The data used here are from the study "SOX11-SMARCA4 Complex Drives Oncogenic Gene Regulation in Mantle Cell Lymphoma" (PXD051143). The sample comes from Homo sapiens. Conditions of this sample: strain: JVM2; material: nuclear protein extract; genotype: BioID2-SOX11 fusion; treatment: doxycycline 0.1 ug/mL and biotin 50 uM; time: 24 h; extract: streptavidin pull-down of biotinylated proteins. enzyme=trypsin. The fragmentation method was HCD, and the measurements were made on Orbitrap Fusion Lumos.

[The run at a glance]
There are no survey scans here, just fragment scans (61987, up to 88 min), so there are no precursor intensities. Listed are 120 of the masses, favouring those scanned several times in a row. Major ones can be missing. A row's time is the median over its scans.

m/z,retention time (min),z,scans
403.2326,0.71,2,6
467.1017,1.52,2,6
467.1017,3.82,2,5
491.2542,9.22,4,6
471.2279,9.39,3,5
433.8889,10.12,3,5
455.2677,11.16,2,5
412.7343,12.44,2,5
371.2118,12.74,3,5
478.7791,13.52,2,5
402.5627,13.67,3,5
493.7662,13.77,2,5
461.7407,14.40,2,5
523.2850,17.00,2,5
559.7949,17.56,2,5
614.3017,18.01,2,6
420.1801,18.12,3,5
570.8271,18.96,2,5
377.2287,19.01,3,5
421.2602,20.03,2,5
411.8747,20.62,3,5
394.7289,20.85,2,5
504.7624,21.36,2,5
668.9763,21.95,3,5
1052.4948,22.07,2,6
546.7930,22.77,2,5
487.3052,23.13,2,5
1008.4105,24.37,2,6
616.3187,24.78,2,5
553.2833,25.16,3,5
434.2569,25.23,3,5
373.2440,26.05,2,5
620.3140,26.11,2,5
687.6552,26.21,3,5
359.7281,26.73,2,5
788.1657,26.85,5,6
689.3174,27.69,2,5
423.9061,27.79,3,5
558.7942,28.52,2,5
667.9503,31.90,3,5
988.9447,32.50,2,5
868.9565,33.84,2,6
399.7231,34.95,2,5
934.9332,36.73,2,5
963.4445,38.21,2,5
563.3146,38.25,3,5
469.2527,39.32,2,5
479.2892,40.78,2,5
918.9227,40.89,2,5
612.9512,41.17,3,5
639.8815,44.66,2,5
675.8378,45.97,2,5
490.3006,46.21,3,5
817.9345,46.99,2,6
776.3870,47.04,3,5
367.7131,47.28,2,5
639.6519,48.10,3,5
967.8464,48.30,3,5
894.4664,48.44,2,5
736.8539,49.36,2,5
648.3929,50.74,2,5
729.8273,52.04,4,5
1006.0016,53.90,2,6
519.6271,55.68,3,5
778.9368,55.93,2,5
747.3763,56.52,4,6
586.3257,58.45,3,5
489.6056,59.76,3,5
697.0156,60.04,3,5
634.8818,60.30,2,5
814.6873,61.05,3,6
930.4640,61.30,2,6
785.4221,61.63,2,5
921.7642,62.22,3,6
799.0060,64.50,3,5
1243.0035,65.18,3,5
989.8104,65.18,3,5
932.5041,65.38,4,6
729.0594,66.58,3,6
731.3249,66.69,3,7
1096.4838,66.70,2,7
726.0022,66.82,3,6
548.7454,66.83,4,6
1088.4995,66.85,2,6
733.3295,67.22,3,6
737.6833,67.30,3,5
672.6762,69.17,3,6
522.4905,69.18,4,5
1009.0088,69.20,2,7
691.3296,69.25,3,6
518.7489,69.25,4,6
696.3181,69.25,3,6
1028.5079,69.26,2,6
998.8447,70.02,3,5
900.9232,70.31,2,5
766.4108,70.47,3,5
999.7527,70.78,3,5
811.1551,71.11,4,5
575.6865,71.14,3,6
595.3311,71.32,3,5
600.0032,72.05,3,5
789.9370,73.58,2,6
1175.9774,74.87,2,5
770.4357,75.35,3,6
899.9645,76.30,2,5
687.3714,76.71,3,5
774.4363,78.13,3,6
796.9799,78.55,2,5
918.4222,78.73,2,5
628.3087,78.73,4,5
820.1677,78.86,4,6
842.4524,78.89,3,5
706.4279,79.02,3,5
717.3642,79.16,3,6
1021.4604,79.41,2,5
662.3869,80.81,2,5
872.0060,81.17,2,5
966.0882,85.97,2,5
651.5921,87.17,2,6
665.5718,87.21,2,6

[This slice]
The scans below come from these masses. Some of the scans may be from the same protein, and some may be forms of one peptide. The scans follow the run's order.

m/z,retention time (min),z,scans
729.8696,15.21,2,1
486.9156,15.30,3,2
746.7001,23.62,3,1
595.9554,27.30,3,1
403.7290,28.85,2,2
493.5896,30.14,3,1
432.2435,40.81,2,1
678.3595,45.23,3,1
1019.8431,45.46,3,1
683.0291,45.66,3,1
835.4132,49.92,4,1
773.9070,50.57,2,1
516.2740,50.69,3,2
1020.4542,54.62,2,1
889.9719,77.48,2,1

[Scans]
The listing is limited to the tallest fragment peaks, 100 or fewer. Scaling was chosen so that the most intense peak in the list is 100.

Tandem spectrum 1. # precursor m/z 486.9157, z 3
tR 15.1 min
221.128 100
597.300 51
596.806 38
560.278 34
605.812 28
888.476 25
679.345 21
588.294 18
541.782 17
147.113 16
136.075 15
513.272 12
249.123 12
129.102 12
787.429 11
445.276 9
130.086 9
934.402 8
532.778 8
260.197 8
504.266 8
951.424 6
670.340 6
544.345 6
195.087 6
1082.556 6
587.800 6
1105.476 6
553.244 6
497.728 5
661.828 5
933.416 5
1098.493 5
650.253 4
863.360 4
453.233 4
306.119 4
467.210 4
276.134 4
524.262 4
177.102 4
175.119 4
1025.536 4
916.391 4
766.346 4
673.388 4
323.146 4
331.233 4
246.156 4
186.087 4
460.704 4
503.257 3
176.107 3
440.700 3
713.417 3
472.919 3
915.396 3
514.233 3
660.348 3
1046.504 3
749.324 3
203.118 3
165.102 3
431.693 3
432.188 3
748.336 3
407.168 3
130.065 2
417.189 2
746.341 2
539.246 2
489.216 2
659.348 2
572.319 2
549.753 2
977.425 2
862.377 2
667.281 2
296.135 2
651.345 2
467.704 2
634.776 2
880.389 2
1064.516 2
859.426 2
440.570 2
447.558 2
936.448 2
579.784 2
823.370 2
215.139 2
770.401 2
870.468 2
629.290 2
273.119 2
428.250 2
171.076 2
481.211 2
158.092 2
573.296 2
Rank 1: TFQGHTNEVNAIK
Match probability: 99%
Ions assigned: y1-18 = 129.102 | y1-17 = 130.086 | y1 = 147.113 | internal QG-28 = 158.092 | internal QG = 186.087 | internal GH = 195.087 | a2 = 221.128 | b2 = 249.123 | y2 = 260.197 | internal FQ = 276.134 | internal GHT = 296.135 | internal QGH = 323.146 | y3 = 331.233 | y4-17 = 428.250 | y4 = 445.276 | y12(3+) = 453.233 | y9-18(2+) = 504.266 | y9(2+) = 513.272 | y10-18(2+) = 532.778 | y10(2+) = 541.782 | y5 = 544.345 | y11-18(2+) = 596.806 | y11-17(2+) = 597.300 | y11(2+) = 605.812 | y12-18(2+) = 670.340 | y6 = 673.388 | y12(2+) = 679.345 | y7-17 = 770.401 | y7 = 787.429 | y8-18 = 870.468 | y8 = 888.476 | b8 = 915.396 | y9 = 1025.536 | y10 = 1082.556

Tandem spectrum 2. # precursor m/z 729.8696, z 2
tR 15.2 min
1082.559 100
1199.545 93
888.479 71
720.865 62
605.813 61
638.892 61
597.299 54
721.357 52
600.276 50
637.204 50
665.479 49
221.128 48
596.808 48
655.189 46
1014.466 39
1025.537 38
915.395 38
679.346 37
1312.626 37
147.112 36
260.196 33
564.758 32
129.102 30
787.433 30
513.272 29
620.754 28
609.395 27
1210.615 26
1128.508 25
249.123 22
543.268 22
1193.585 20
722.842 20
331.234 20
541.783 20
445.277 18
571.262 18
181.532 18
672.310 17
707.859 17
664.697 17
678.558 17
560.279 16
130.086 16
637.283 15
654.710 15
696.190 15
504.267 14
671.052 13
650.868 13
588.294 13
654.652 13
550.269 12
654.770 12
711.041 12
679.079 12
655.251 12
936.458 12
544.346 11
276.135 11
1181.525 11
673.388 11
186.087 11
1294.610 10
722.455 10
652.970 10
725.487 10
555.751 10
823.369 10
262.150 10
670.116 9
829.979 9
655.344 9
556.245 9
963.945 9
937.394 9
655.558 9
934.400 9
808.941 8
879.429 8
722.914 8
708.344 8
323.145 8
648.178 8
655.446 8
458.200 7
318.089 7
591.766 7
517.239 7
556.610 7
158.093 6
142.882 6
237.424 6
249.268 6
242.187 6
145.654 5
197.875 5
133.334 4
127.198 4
Same neutral mass as scan 1, in a different charge state and at about the same time. Recurring here: scan 1's y7, y8, y9, y9(2+), y10, y10(2+), y11(2+) and y12(2+).
Rank 1: TFQGHTNEVNAIK
Match probability: 99%
Ions assigned: y1-18 = 129.102 | y1-17 = 130.086 | y1 = 147.112 | internal QG-28 = 158.093 | internal QG = 186.087 | a2 = 221.128 | y2-18 = 242.187 | b2 = 249.123 | y2 = 260.196 | internal FQ = 276.135 | internal QGH = 323.145 | y3 = 331.234 | y4 = 445.277 | b8(2+) = 458.200 | y9-18(2+) = 504.267 | y9(2+) = 513.272 | y10(2+) = 541.783 | a5 = 543.268 | y5 = 544.346 | b10-18(2+) = 555.751 | b10-17(2+) = 556.245 | b10(2+) = 564.758 | b5 = 571.262 | b11-17(2+) = 591.766 | y11-18(2+) = 596.808 | y11-17(2+) = 597.299 | b11(2+) = 600.276 | y11(2+) = 605.813 | b6 = 672.310 | y6 = 673.388 | y12(2+) = 679.346 | precursor-18(2+) = 720.865 | precursor-17(2+) = 721.357 | y7 = 787.433 | y8 = 888.479 | b8 = 915.395 | b9 = 1014.466 | y9 = 1025.537 | y10 = 1082.559 | b10 = 1128.508 | b11-18 = 1181.525 | y11-17 = 1193.585 | b11 = 1199.545 | y11 = 1210.615 | b12-18 = 1294.610 | b12 = 1312.626

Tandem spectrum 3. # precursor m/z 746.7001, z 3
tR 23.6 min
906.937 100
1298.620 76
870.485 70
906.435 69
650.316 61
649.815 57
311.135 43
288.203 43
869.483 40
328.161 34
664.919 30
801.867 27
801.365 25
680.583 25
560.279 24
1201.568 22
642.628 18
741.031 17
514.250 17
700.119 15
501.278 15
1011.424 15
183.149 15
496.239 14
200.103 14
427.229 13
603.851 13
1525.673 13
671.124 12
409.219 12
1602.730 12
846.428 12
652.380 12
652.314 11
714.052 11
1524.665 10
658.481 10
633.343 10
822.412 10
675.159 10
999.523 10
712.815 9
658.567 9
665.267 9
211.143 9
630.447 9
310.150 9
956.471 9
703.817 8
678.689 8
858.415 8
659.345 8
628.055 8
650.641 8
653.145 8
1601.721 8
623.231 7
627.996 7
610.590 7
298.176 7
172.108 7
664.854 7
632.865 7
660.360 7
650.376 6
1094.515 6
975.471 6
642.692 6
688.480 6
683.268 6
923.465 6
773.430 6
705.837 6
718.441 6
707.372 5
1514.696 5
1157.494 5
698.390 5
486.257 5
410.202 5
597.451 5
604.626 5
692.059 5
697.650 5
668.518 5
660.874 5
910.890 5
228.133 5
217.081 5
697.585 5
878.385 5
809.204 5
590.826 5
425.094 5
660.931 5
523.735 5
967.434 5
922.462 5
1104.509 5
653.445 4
Rank 1: QAQVPISSEPPEEGEKEDLR
Match probability: 99%
Ions assigned: a2 = 172.108 | b2 = 200.103 | y2 = 288.203 | internal PIS = 298.176 | b3-18 = 310.150 | b3-17 = 311.135 | b3 = 328.161 | b4-18 = 409.219 | b4-17 = 410.202 | b4 = 427.229 | internal KEDL = 486.257 | internal PISSE = 514.250 | y11(2+) = 649.815 | y11(2+)+i = 650.316 | y5 = 660.360 | b7-17 = 707.372 | precursor-17(3+) = 741.031 | y14(2+) = 801.365 | y14(2+)+i = 801.867 | y7 = 846.428 | y16(2+) = 906.435 | y16(2+)+i = 906.937 | b9-18 = 922.462 | b18-17(2+) = 967.434 | y8 = 975.471 | y9 = 1104.509 | y10 = 1201.568 | y11 = 1298.620 | y13 = 1514.696 | y14 = 1601.721 | y14+i = 1602.730

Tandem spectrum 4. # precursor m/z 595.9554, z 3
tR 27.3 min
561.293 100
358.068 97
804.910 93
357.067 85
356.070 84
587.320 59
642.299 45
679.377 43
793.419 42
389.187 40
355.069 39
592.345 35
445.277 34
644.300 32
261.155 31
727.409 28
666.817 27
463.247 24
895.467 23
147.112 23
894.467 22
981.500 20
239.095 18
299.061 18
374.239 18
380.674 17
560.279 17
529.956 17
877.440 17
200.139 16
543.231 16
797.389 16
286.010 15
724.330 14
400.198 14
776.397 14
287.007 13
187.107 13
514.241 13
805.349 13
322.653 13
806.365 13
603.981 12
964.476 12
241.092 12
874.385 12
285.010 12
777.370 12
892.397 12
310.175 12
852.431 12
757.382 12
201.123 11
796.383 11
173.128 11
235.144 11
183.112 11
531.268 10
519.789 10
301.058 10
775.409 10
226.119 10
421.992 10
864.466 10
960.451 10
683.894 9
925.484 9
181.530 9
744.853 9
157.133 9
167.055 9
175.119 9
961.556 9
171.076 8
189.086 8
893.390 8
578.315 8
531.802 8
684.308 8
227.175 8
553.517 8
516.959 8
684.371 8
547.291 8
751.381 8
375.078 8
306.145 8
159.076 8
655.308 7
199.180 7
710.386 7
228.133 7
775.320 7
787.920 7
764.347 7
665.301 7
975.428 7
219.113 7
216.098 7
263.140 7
Rank 1: VYHNQYSTNSFALNK
Match probability: 99%
Ions assigned: y1 = 147.112 | a2 = 235.144 | y2 = 261.155 | b2 = 263.140 | internal SFA = 306.145 | y3 = 374.239 | b3 = 400.198 | y4 = 445.277 | b4 = 514.241 | internal YHNQ = 543.231 | y5 = 592.345 | b5 = 642.299 | y6 = 679.377 | y7-18 = 775.409 | y7-17 = 776.397 | y7 = 793.419 | b7-18 = 874.385 | y8-17 = 877.440 | b7 = 892.397 | y8 = 894.467 | y8+i = 895.467 | y9-17 = 964.476 | b8-18 = 975.428 | y9 = 981.500

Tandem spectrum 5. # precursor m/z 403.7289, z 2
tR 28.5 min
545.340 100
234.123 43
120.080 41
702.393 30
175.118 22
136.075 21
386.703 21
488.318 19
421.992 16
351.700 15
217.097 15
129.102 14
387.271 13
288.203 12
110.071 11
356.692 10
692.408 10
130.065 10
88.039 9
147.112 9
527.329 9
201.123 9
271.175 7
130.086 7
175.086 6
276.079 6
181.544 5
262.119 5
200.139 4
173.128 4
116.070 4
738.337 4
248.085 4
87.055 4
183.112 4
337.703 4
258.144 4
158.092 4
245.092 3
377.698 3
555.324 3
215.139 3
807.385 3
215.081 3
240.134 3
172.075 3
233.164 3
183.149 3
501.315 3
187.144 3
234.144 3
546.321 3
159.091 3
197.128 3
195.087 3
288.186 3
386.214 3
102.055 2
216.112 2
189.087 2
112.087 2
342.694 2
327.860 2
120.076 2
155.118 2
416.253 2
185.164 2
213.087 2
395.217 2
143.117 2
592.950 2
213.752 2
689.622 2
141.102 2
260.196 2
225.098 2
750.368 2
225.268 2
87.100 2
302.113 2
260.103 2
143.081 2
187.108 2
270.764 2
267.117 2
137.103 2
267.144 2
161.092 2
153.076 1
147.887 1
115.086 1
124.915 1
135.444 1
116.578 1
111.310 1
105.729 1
Rank 1: NFGTVLR
Match probability: 99%
Ions assigned: a1 = 87.055 | immonium R-17 = 112.087 | immonium F = 120.080 | y1-17 = 158.092 | internal TV-28 = 173.128 | y1 = 175.118 | internal TV-18 = 183.112 | internal TV = 201.123 | a2 = 234.123 | internal GTV-18 = 240.134 | b2-17 = 245.092 | internal GTV = 258.144 | b2 = 262.119 | y2-17 = 271.175 | y2 = 288.203 | b3-17 = 302.113 | y6-18(2+) = 337.703 | y3 = 387.271 | precursor-17(2+) = 395.217 | y4 = 488.318 | y5-18 = 527.329 | y5 = 545.340 | y6 = 692.408

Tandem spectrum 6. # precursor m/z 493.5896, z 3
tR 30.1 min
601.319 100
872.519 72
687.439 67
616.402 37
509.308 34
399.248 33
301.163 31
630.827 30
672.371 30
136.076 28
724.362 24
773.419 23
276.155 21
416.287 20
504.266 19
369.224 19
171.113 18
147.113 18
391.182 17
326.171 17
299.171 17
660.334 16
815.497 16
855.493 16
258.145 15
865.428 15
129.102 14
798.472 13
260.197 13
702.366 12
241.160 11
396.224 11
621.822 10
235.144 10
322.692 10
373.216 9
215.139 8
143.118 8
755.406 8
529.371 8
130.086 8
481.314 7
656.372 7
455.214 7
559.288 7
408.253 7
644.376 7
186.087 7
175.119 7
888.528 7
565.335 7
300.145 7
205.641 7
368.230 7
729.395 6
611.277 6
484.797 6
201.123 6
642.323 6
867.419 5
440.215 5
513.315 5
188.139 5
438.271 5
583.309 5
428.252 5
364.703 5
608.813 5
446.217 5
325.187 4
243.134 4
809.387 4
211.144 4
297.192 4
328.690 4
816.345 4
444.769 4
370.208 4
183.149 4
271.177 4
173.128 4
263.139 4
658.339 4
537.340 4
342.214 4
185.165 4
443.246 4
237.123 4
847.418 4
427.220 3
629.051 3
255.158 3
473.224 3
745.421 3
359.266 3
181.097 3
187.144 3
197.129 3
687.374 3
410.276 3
Rank 1: (+57.02)-IGAMLAYTPLDEK
Match probability: 65%
Not ruled out: IGAM(+57.02)LAYTPLDEK (5%); anything else (30%)
Same sequence; the site is what is uncertain.
Ions assigned, taking the likeliest candidate: y1-18 = 129.102 | y1-17 = 130.086 | immonium Y = 136.076 | a1 = 143.118 | y1 = 147.113 | b1 = 171.113 | y2-18 = 258.145 | a3 = 271.177 | y2 = 276.155 | b3 = 299.171 | y5(2+) = 301.163 | internal PLD = 326.171 | y3 = 391.182 | internal TPLD = 427.220 | internal PLDE = 455.214 | y4 = 504.266 | y5-18 = 583.309 | y5 = 601.319 | y6 = 702.366 | y7-18 = 847.418 | y7 = 865.428

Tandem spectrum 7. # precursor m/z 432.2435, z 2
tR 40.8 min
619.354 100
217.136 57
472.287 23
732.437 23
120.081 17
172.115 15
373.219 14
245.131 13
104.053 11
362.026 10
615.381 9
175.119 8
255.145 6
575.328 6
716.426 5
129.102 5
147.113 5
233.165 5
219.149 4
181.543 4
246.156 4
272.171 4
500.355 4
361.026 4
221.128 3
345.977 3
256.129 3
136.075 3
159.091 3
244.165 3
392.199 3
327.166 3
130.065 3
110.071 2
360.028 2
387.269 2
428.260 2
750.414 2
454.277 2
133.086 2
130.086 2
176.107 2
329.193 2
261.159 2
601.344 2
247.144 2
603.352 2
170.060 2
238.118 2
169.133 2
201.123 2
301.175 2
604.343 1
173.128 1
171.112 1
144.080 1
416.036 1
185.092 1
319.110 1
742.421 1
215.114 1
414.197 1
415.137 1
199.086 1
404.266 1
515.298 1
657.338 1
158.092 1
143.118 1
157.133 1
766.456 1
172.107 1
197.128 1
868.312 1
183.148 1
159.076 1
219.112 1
Rank 1: MLFVTPR
Match probability: 99%
Ions assigned: immonium M = 104.053 | immonium F = 120.081 | y1-17 = 158.092 | internal VT-28 = 173.128 | y1 = 175.119 | internal VT = 201.123 | a2 = 217.136 | internal FV-28 = 219.149 | internal LF-28 = 233.165 | b2 = 245.131 | internal FV = 247.144 | y2-17 = 255.145 | internal LF = 261.159 | y2 = 272.171 | y5-18(2+) = 301.175 | y3 = 373.219 | b3 = 392.199 | y4-18 = 454.277 | y4 = 472.287 | y5-18 = 601.344 | y5 = 619.354 | y6 = 732.437

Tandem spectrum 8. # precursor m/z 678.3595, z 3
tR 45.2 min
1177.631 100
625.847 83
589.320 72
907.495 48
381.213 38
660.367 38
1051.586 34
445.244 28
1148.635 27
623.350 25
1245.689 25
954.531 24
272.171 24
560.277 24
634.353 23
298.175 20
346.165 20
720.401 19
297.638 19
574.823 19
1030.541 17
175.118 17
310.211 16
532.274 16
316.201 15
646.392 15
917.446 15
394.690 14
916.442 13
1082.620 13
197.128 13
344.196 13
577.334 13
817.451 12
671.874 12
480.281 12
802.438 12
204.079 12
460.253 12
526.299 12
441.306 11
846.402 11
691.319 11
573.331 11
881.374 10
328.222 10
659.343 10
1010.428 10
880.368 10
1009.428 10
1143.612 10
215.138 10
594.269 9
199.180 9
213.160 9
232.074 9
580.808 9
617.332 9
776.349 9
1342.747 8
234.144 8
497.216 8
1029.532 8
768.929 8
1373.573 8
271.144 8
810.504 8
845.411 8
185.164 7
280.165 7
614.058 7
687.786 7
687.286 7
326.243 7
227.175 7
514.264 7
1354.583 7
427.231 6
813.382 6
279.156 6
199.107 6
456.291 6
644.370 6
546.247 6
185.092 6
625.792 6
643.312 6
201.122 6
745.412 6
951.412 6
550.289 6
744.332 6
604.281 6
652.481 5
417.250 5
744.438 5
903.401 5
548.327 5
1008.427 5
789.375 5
Rank 1: C(+57.02)APAPPPPPPPPTSGPIGGLR
Match probability: 99%
Ions assigned: y1 = 175.118 | a2 = 204.079 | b2 = 232.074 | internal PAPPP = 460.253 | b5 = 497.216 | y11(2+) = 526.299 | y12(2+) = 574.823 | b6 = 594.269 | y13(2+) = 623.350 | y14(2+) = 671.874 | b7 = 691.319 | y15(2+) = 720.401 | y16(2+) = 768.929 | y17(2+) = 817.451 | y10 = 954.531 | y11 = 1051.586 | y12 = 1148.635 | y13 = 1245.689 | y14 = 1342.747

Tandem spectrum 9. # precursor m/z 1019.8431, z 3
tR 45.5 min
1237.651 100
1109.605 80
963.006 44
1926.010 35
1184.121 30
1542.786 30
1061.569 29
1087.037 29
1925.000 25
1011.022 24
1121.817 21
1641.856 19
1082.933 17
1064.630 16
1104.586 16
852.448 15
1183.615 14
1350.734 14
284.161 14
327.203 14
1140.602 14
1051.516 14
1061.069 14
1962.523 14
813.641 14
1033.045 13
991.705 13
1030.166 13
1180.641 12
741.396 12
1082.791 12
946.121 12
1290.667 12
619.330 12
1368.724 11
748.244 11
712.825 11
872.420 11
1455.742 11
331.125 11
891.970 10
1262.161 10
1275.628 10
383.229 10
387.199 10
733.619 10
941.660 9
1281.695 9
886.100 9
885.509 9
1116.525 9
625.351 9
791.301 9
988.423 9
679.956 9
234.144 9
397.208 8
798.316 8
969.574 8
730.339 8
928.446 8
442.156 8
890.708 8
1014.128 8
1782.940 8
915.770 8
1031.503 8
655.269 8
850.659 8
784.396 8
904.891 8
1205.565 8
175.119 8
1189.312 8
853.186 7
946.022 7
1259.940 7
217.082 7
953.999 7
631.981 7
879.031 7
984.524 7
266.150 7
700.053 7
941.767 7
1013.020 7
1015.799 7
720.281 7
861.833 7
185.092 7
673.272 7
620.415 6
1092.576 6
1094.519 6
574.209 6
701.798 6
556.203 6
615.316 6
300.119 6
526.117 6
Rank 1: SSSSEGGVSASPVPSVVSSSTAPSALHTLQSR at M+1
Match probability: 90%
Ions assigned: y1 = 175.119 | internal SPV-18 = 266.150 | internal SPV = 284.161 | b4-18 = 331.125 | internal VPSV = 383.229 | b7-18 = 574.209 | b8-18 = 673.272 | y6 = 741.396 | y19-18(2+) = 953.999 | y19(2+) = 963.006 | y21(2+) = 1061.069 | y21(2+)+i = 1061.569 | y10-17 = 1092.576 | y22(2+) = 1104.586 | y10 = 1109.605 | y11 = 1180.641 | y24(2+) = 1183.615 | y24(2+)+i = 1184.121 | y12 = 1281.695 | y13 = 1368.724 | y14 = 1455.742 | y15 = 1542.786 | y16 = 1641.856 | y19 = 1925.000 | y19+i = 1926.010

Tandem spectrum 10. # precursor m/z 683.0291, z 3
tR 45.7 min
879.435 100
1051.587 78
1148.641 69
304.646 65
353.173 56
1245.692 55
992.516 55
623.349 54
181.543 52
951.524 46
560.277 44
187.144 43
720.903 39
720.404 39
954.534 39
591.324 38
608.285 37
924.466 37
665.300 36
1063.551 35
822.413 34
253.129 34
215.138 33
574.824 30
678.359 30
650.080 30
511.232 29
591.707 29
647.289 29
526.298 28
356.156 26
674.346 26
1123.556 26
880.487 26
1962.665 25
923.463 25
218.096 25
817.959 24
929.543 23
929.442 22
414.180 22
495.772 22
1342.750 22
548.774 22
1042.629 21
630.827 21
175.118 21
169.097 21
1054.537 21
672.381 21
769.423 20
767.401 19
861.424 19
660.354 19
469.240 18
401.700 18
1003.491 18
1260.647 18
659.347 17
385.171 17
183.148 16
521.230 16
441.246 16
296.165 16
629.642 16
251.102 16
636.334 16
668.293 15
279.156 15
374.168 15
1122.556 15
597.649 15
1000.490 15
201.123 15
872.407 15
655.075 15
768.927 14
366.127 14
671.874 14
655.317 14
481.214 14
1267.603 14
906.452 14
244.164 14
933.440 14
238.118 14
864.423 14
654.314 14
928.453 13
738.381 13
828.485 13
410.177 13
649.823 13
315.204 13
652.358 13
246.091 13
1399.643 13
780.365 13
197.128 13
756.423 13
Compared with scan 8, this peptide measures about 14.01 Da heavier. Recurring here: scan 8's y12, y12(2+), y13, y13(2+), y14, y14(2+), y15(2+) and y16(2+). Shifted by that mass: scan 8's b5 to 511.232, b6 to 608.285.
Rank 1: C(+71.04)APAPPPPPPPPTSGPIGGLR
Match probability: 75%
Not ruled out: anything else (25%)
Ions assigned: y1 = 175.118 | a2 = 218.096 | b2 = 246.091 | b4 = 414.180 | b5 = 511.232 | y11(2+) = 526.298 | y12(2+) = 574.824 | b6 = 608.285 | y13(2+) = 623.349 | y14(2+) = 671.874 | y14(2+)+i = 672.381 | y15(2+) = 720.404 | y15(2+)+i = 720.903 | y16(2+) = 768.927 | y16(2+)+i = 769.423 | y10 = 954.534 | y11 = 1051.587 | y12 = 1148.641 | y13 = 1245.692 | y14 = 1342.750

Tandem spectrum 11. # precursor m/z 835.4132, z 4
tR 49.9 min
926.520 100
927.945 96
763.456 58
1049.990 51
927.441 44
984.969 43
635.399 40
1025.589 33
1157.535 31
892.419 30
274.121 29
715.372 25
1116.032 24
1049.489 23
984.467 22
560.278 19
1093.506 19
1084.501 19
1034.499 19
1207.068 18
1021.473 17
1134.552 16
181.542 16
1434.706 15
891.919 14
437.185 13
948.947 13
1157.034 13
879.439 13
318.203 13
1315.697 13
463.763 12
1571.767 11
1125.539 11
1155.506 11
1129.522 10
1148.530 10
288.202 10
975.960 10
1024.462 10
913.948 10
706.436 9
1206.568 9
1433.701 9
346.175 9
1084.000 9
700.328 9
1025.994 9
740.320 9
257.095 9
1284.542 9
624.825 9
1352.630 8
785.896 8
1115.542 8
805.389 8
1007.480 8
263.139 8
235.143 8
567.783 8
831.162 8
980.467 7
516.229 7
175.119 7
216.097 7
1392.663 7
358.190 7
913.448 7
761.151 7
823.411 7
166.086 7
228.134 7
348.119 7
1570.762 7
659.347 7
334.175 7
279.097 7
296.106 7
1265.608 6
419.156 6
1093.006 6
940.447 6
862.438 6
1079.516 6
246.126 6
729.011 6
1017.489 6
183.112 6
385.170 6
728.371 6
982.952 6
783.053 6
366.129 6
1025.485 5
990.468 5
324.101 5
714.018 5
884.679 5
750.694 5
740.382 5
Rank 1: FERPQYAEILADHPDAPM(+15.99)SQVYGAPHLLR at M+1
Match probability: 85%
Not ruled out: FERPQYAEILADHPDAPM(+15.99)SQ(+0.98)VYGAPHLLR (5%)
Deamidation and a 13C precursor both add about 1 Da.
Ions assigned, taking the likeliest candidate: y1 = 175.119 | y2 = 288.202 | y5(2+) = 318.203 | y8(2+) = 463.763 | b9(2+) = 567.783 | y5 = 635.399 | y6 = 706.436 | b19(3+) = 729.011 | y7 = 763.456 | b15(2+) = 891.919 | b15(2+)+i = 892.419 | y8 = 926.520 | b16(2+) = 927.441 | b16(2+)+i = 927.945 | b17(2+) = 975.960 | b27(3+) = 1017.489 | b8 = 1021.473 | y9 = 1025.589 | b18(2+) = 1049.489 | b18(2+)+i = 1049.990 | b19-18(2+) = 1084.000 | b19-17(2+) = 1084.501 | b19(2+) = 1093.006 | b19(2+)+i = 1093.506 | b9 = 1134.552 | b20-17(2+) = 1148.530 | b20(2+) = 1157.034 | b20(2+)+i = 1157.535 | b21(2+) = 1206.568 | b21(2+)+i = 1207.068 | b12 = 1433.701 | b12+i = 1434.706 | b13 = 1570.762 | b13+i = 1571.767

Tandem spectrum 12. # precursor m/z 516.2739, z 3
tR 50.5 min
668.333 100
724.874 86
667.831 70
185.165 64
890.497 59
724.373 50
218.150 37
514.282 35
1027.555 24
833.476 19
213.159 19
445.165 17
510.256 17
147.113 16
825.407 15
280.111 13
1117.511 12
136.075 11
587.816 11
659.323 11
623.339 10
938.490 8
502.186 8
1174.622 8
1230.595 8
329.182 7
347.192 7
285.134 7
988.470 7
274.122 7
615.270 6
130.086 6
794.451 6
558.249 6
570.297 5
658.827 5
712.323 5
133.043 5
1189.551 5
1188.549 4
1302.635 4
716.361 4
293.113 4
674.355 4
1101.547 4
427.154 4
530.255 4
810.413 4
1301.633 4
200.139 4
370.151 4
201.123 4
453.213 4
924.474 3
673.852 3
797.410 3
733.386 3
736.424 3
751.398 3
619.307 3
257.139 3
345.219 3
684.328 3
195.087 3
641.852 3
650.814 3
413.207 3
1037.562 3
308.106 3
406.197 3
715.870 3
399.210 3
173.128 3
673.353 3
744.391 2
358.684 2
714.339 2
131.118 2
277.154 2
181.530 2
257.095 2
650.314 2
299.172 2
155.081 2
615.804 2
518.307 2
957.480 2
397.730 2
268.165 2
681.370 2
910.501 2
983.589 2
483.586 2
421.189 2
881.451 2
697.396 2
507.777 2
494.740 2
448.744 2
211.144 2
Rank 1: VLC(+57.02)FHGPLLYEAK
Match probability: 99%
Ions assigned: y1-17 = 130.086 | immonium C(cam) = 133.043 | immonium Y = 136.075 | y1 = 147.113 | internal GP = 155.081 | a2 = 185.165 | internal HG = 195.087 | y2-18 = 200.139 | y2-17 = 201.123 | internal PL = 211.144 | b2 = 213.159 | y2 = 218.150 | internal FH-28 = 257.139 | internal GPL = 268.165 | internal LC(+57.02) = 274.122 | internal LY = 277.154 | internal C(+57.02)F-28 = 280.111 | internal FH = 285.134 | internal YE = 293.113 | internal C(+57.02)F = 308.106 | y3-18 = 329.182 | y3 = 347.192 | b7(2+) = 406.197 | internal LC(+57.02)F = 421.189 | internal C(+57.02)FH = 445.165 | internal C(+57.02)FHG = 502.186 | y4 = 510.256 | y9(2+) = 514.282 | internal LC(+57.02)FH = 558.249 | y10(2+) = 587.816 | y5 = 623.339 | y11-18(2+) = 658.827 | y11-17(2+) = 659.323 | y11(2+) = 667.831 | y11(2+)+i = 668.333 | b6 = 714.339 | y12(2+) = 724.373 | y12(2+)+i = 724.874 | y6 = 736.424 | y7 = 833.476 | y8 = 890.497 | b8 = 924.474 | y9 = 1027.555 | b9 = 1037.562 | y10 = 1174.622

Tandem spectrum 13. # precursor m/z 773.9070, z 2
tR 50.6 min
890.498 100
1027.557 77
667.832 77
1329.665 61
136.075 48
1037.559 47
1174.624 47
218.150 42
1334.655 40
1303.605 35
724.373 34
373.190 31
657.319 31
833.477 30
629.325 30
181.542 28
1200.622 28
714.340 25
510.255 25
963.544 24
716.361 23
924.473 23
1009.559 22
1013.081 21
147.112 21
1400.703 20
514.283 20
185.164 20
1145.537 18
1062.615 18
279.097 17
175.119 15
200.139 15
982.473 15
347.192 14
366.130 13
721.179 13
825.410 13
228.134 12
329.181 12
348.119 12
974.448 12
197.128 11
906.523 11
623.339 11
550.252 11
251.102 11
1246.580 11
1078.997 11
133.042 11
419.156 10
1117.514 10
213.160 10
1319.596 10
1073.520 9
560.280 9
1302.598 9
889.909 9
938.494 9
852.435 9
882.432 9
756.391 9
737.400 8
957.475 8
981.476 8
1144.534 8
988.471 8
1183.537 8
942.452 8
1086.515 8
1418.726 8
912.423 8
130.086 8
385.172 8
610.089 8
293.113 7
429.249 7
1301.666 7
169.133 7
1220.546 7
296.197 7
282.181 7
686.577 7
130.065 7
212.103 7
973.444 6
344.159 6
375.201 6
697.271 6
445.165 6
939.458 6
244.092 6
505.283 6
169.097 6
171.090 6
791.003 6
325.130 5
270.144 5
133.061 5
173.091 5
The same neutral mass as scan 12, at another charge and at about the same time. Shared peaks include that scan's y5, y7, y8, y9, y9(2+), y10, y11(2+) and y12(2+).
Rank 1: VLC(+57.02)FHGPLLYEAK
Match probability: 99%
Ions assigned: y1-17 = 130.086 | immonium C(cam) = 133.042 | immonium Y = 136.075 | y1 = 147.112 | a2 = 185.164 | y2-18 = 200.139 | b2 = 213.160 | y2 = 218.150 | internal YE = 293.113 | y3-18 = 329.181 | y3 = 347.192 | b3 = 373.190 | internal C(+57.02)FH = 445.165 | y4 = 510.255 | y9(2+) = 514.283 | y5 = 623.339 | a5 = 629.325 | b5 = 657.319 | y11(2+) = 667.832 | b6 = 714.340 | y12(2+) = 724.373 | y7 = 833.477 | y8 = 890.498 | b8 = 924.473 | a9 = 1009.559 | y9 = 1027.557 | b9 = 1037.559 | y10 = 1174.624 | b10 = 1200.622 | a11 = 1301.666 | b11 = 1329.665 | y11 = 1334.655 | b12 = 1400.703

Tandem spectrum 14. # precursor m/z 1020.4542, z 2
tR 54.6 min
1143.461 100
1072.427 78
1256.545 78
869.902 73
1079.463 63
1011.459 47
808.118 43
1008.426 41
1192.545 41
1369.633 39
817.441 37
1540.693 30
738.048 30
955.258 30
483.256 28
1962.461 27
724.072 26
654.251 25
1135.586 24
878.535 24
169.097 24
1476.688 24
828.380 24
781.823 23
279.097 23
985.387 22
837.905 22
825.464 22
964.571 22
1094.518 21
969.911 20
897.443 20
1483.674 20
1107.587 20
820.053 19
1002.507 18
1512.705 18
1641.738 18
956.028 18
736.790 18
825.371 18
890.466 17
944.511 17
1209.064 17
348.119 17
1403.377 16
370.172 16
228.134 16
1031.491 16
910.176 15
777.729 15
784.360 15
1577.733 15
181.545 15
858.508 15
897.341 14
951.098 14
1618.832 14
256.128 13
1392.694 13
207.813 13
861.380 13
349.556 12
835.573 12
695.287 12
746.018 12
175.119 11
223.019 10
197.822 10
Rank 1: WDPTGNLLASC(+57.02)SDDM(+15.99)TLK
Match probability: 99%
Ions assigned: internal PTG = 256.128 | internal PTGN = 370.172 | internal PTGNL = 483.256 | b6-17 = 654.251 | b7 = 784.360 | y7 = 825.371 | y16-64(2+) = 837.905 | y16-17(2+) = 861.380 | y16(2+) = 869.902 | b8 = 897.443 | y8 = 985.387 | y9-64 = 1008.426 | y9 = 1072.427 | y10-64 = 1079.463 | y10 = 1143.461 | y11-64 = 1192.545 | y11 = 1256.545 | y12 = 1369.633 | y14-64 = 1476.688 | y13 = 1483.674 | y14 = 1540.693 | y15-64 = 1577.733 | y15 = 1641.738

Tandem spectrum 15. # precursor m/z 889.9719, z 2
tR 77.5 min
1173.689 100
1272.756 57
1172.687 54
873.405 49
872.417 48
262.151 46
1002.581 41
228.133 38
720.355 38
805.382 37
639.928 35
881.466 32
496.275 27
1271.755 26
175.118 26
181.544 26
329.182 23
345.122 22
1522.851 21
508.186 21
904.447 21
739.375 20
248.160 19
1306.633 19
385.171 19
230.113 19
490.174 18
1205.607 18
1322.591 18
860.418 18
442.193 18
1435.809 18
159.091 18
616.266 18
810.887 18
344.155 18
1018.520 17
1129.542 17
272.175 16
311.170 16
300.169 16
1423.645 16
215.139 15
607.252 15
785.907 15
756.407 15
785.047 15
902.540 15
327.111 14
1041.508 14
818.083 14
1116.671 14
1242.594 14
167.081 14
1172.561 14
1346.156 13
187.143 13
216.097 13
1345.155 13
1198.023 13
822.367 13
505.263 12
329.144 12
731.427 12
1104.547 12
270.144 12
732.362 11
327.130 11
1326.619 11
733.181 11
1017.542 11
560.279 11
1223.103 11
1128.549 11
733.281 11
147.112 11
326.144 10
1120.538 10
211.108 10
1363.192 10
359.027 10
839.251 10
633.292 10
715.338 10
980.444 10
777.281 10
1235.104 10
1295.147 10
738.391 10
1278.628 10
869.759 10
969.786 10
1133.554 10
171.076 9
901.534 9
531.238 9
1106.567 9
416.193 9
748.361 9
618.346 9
Rank 1: C(+57.02)PSYVGITGILLQETK
Match probability: 99%
Ions assigned: y1 = 147.112 | y2 = 248.160 | b3-18 = 327.111 | b3 = 345.122 | b4-18 = 490.174 | y4 = 505.263 | b4 = 508.186 | b5 = 607.252 | y5 = 618.346 | y6 = 731.427 | y8 = 901.534 | y9 = 1002.581 | y11 = 1172.687 | y12 = 1271.755

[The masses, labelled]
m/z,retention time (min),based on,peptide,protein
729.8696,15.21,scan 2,TFQGHTNEVNAIK,TBL1XR1 (or a close relative)
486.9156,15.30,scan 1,TFQGHTNEVNAIK,TBL1XR1 (or a close relative)
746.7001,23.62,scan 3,QAQVPISSEPPEEGEKEDLR,a variant or close relative of KANSL3
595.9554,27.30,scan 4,VYHNQYSTNSFALNK,BPTF
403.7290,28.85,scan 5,NFGTVLR,BPTF
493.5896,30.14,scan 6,(+57.02)-IGAMLAYTPLDEK (uncertain),"MORF4L1 (or a close relative), if the peptide is right"
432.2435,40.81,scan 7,MLFVTPR,KANSL3
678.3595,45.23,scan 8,C(+57.02)APAPPPPPPPPTSGPIGGLR,BPTF
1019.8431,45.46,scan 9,SSSSEGGVSASPVPSVVSSSTAPSALHTLQSR at M+1,KANSL3
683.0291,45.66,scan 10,C(+71.04)APAPPPPPPPPTSGPIGGLR (uncertain),"BPTF, if the peptide is right"
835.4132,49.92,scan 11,FERPQYAEILADHPDAPM(+15.99)SQVYGAPHLLR at M+1,MORF4L1
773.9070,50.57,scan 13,VLC(+57.02)FHGPLLYEAK,MORF4L1
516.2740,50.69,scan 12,VLC(+57.02)FHGPLLYEAK,MORF4L1
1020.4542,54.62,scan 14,WDPTGNLLASC(+57.02)SDDM(+15.99)TLK,TBL1XR1
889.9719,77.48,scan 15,C(+57.02)PSYVGITGILLQETK,POP4

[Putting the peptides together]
- Scans 1, 2 and 14: 2 peptides of F-box-like/WD repeat-containing protein TBL1XR1 (TBL1XR1, Q9BZK7). These scans cover residues 344-374 of its 514 residues. 1 of the peptides could also come from a close relative.
- Scans 3, 7 and 9: 3 peptides of KAT8 regulatory NSL complex subunit 3 (KANSL3, Q9P2N6) or of its close relatives.
- Scans 4, 5 and 8: 3 peptides of Nucleosome-remodeling factor subunit BPTF (BPTF, Q12830). These scans cover residues 20-40, 255-261 and 850-864 of its 3046 residues. Scan 10 may belong here too.
- Scans 11, 12 and 13: 2 peptides of Mortality factor 4-like protein 1 (MORF4L1, Q9UBU8). These scans cover residues 17-29 and 276-304 of its 362 residues. Scan 6 may belong here too.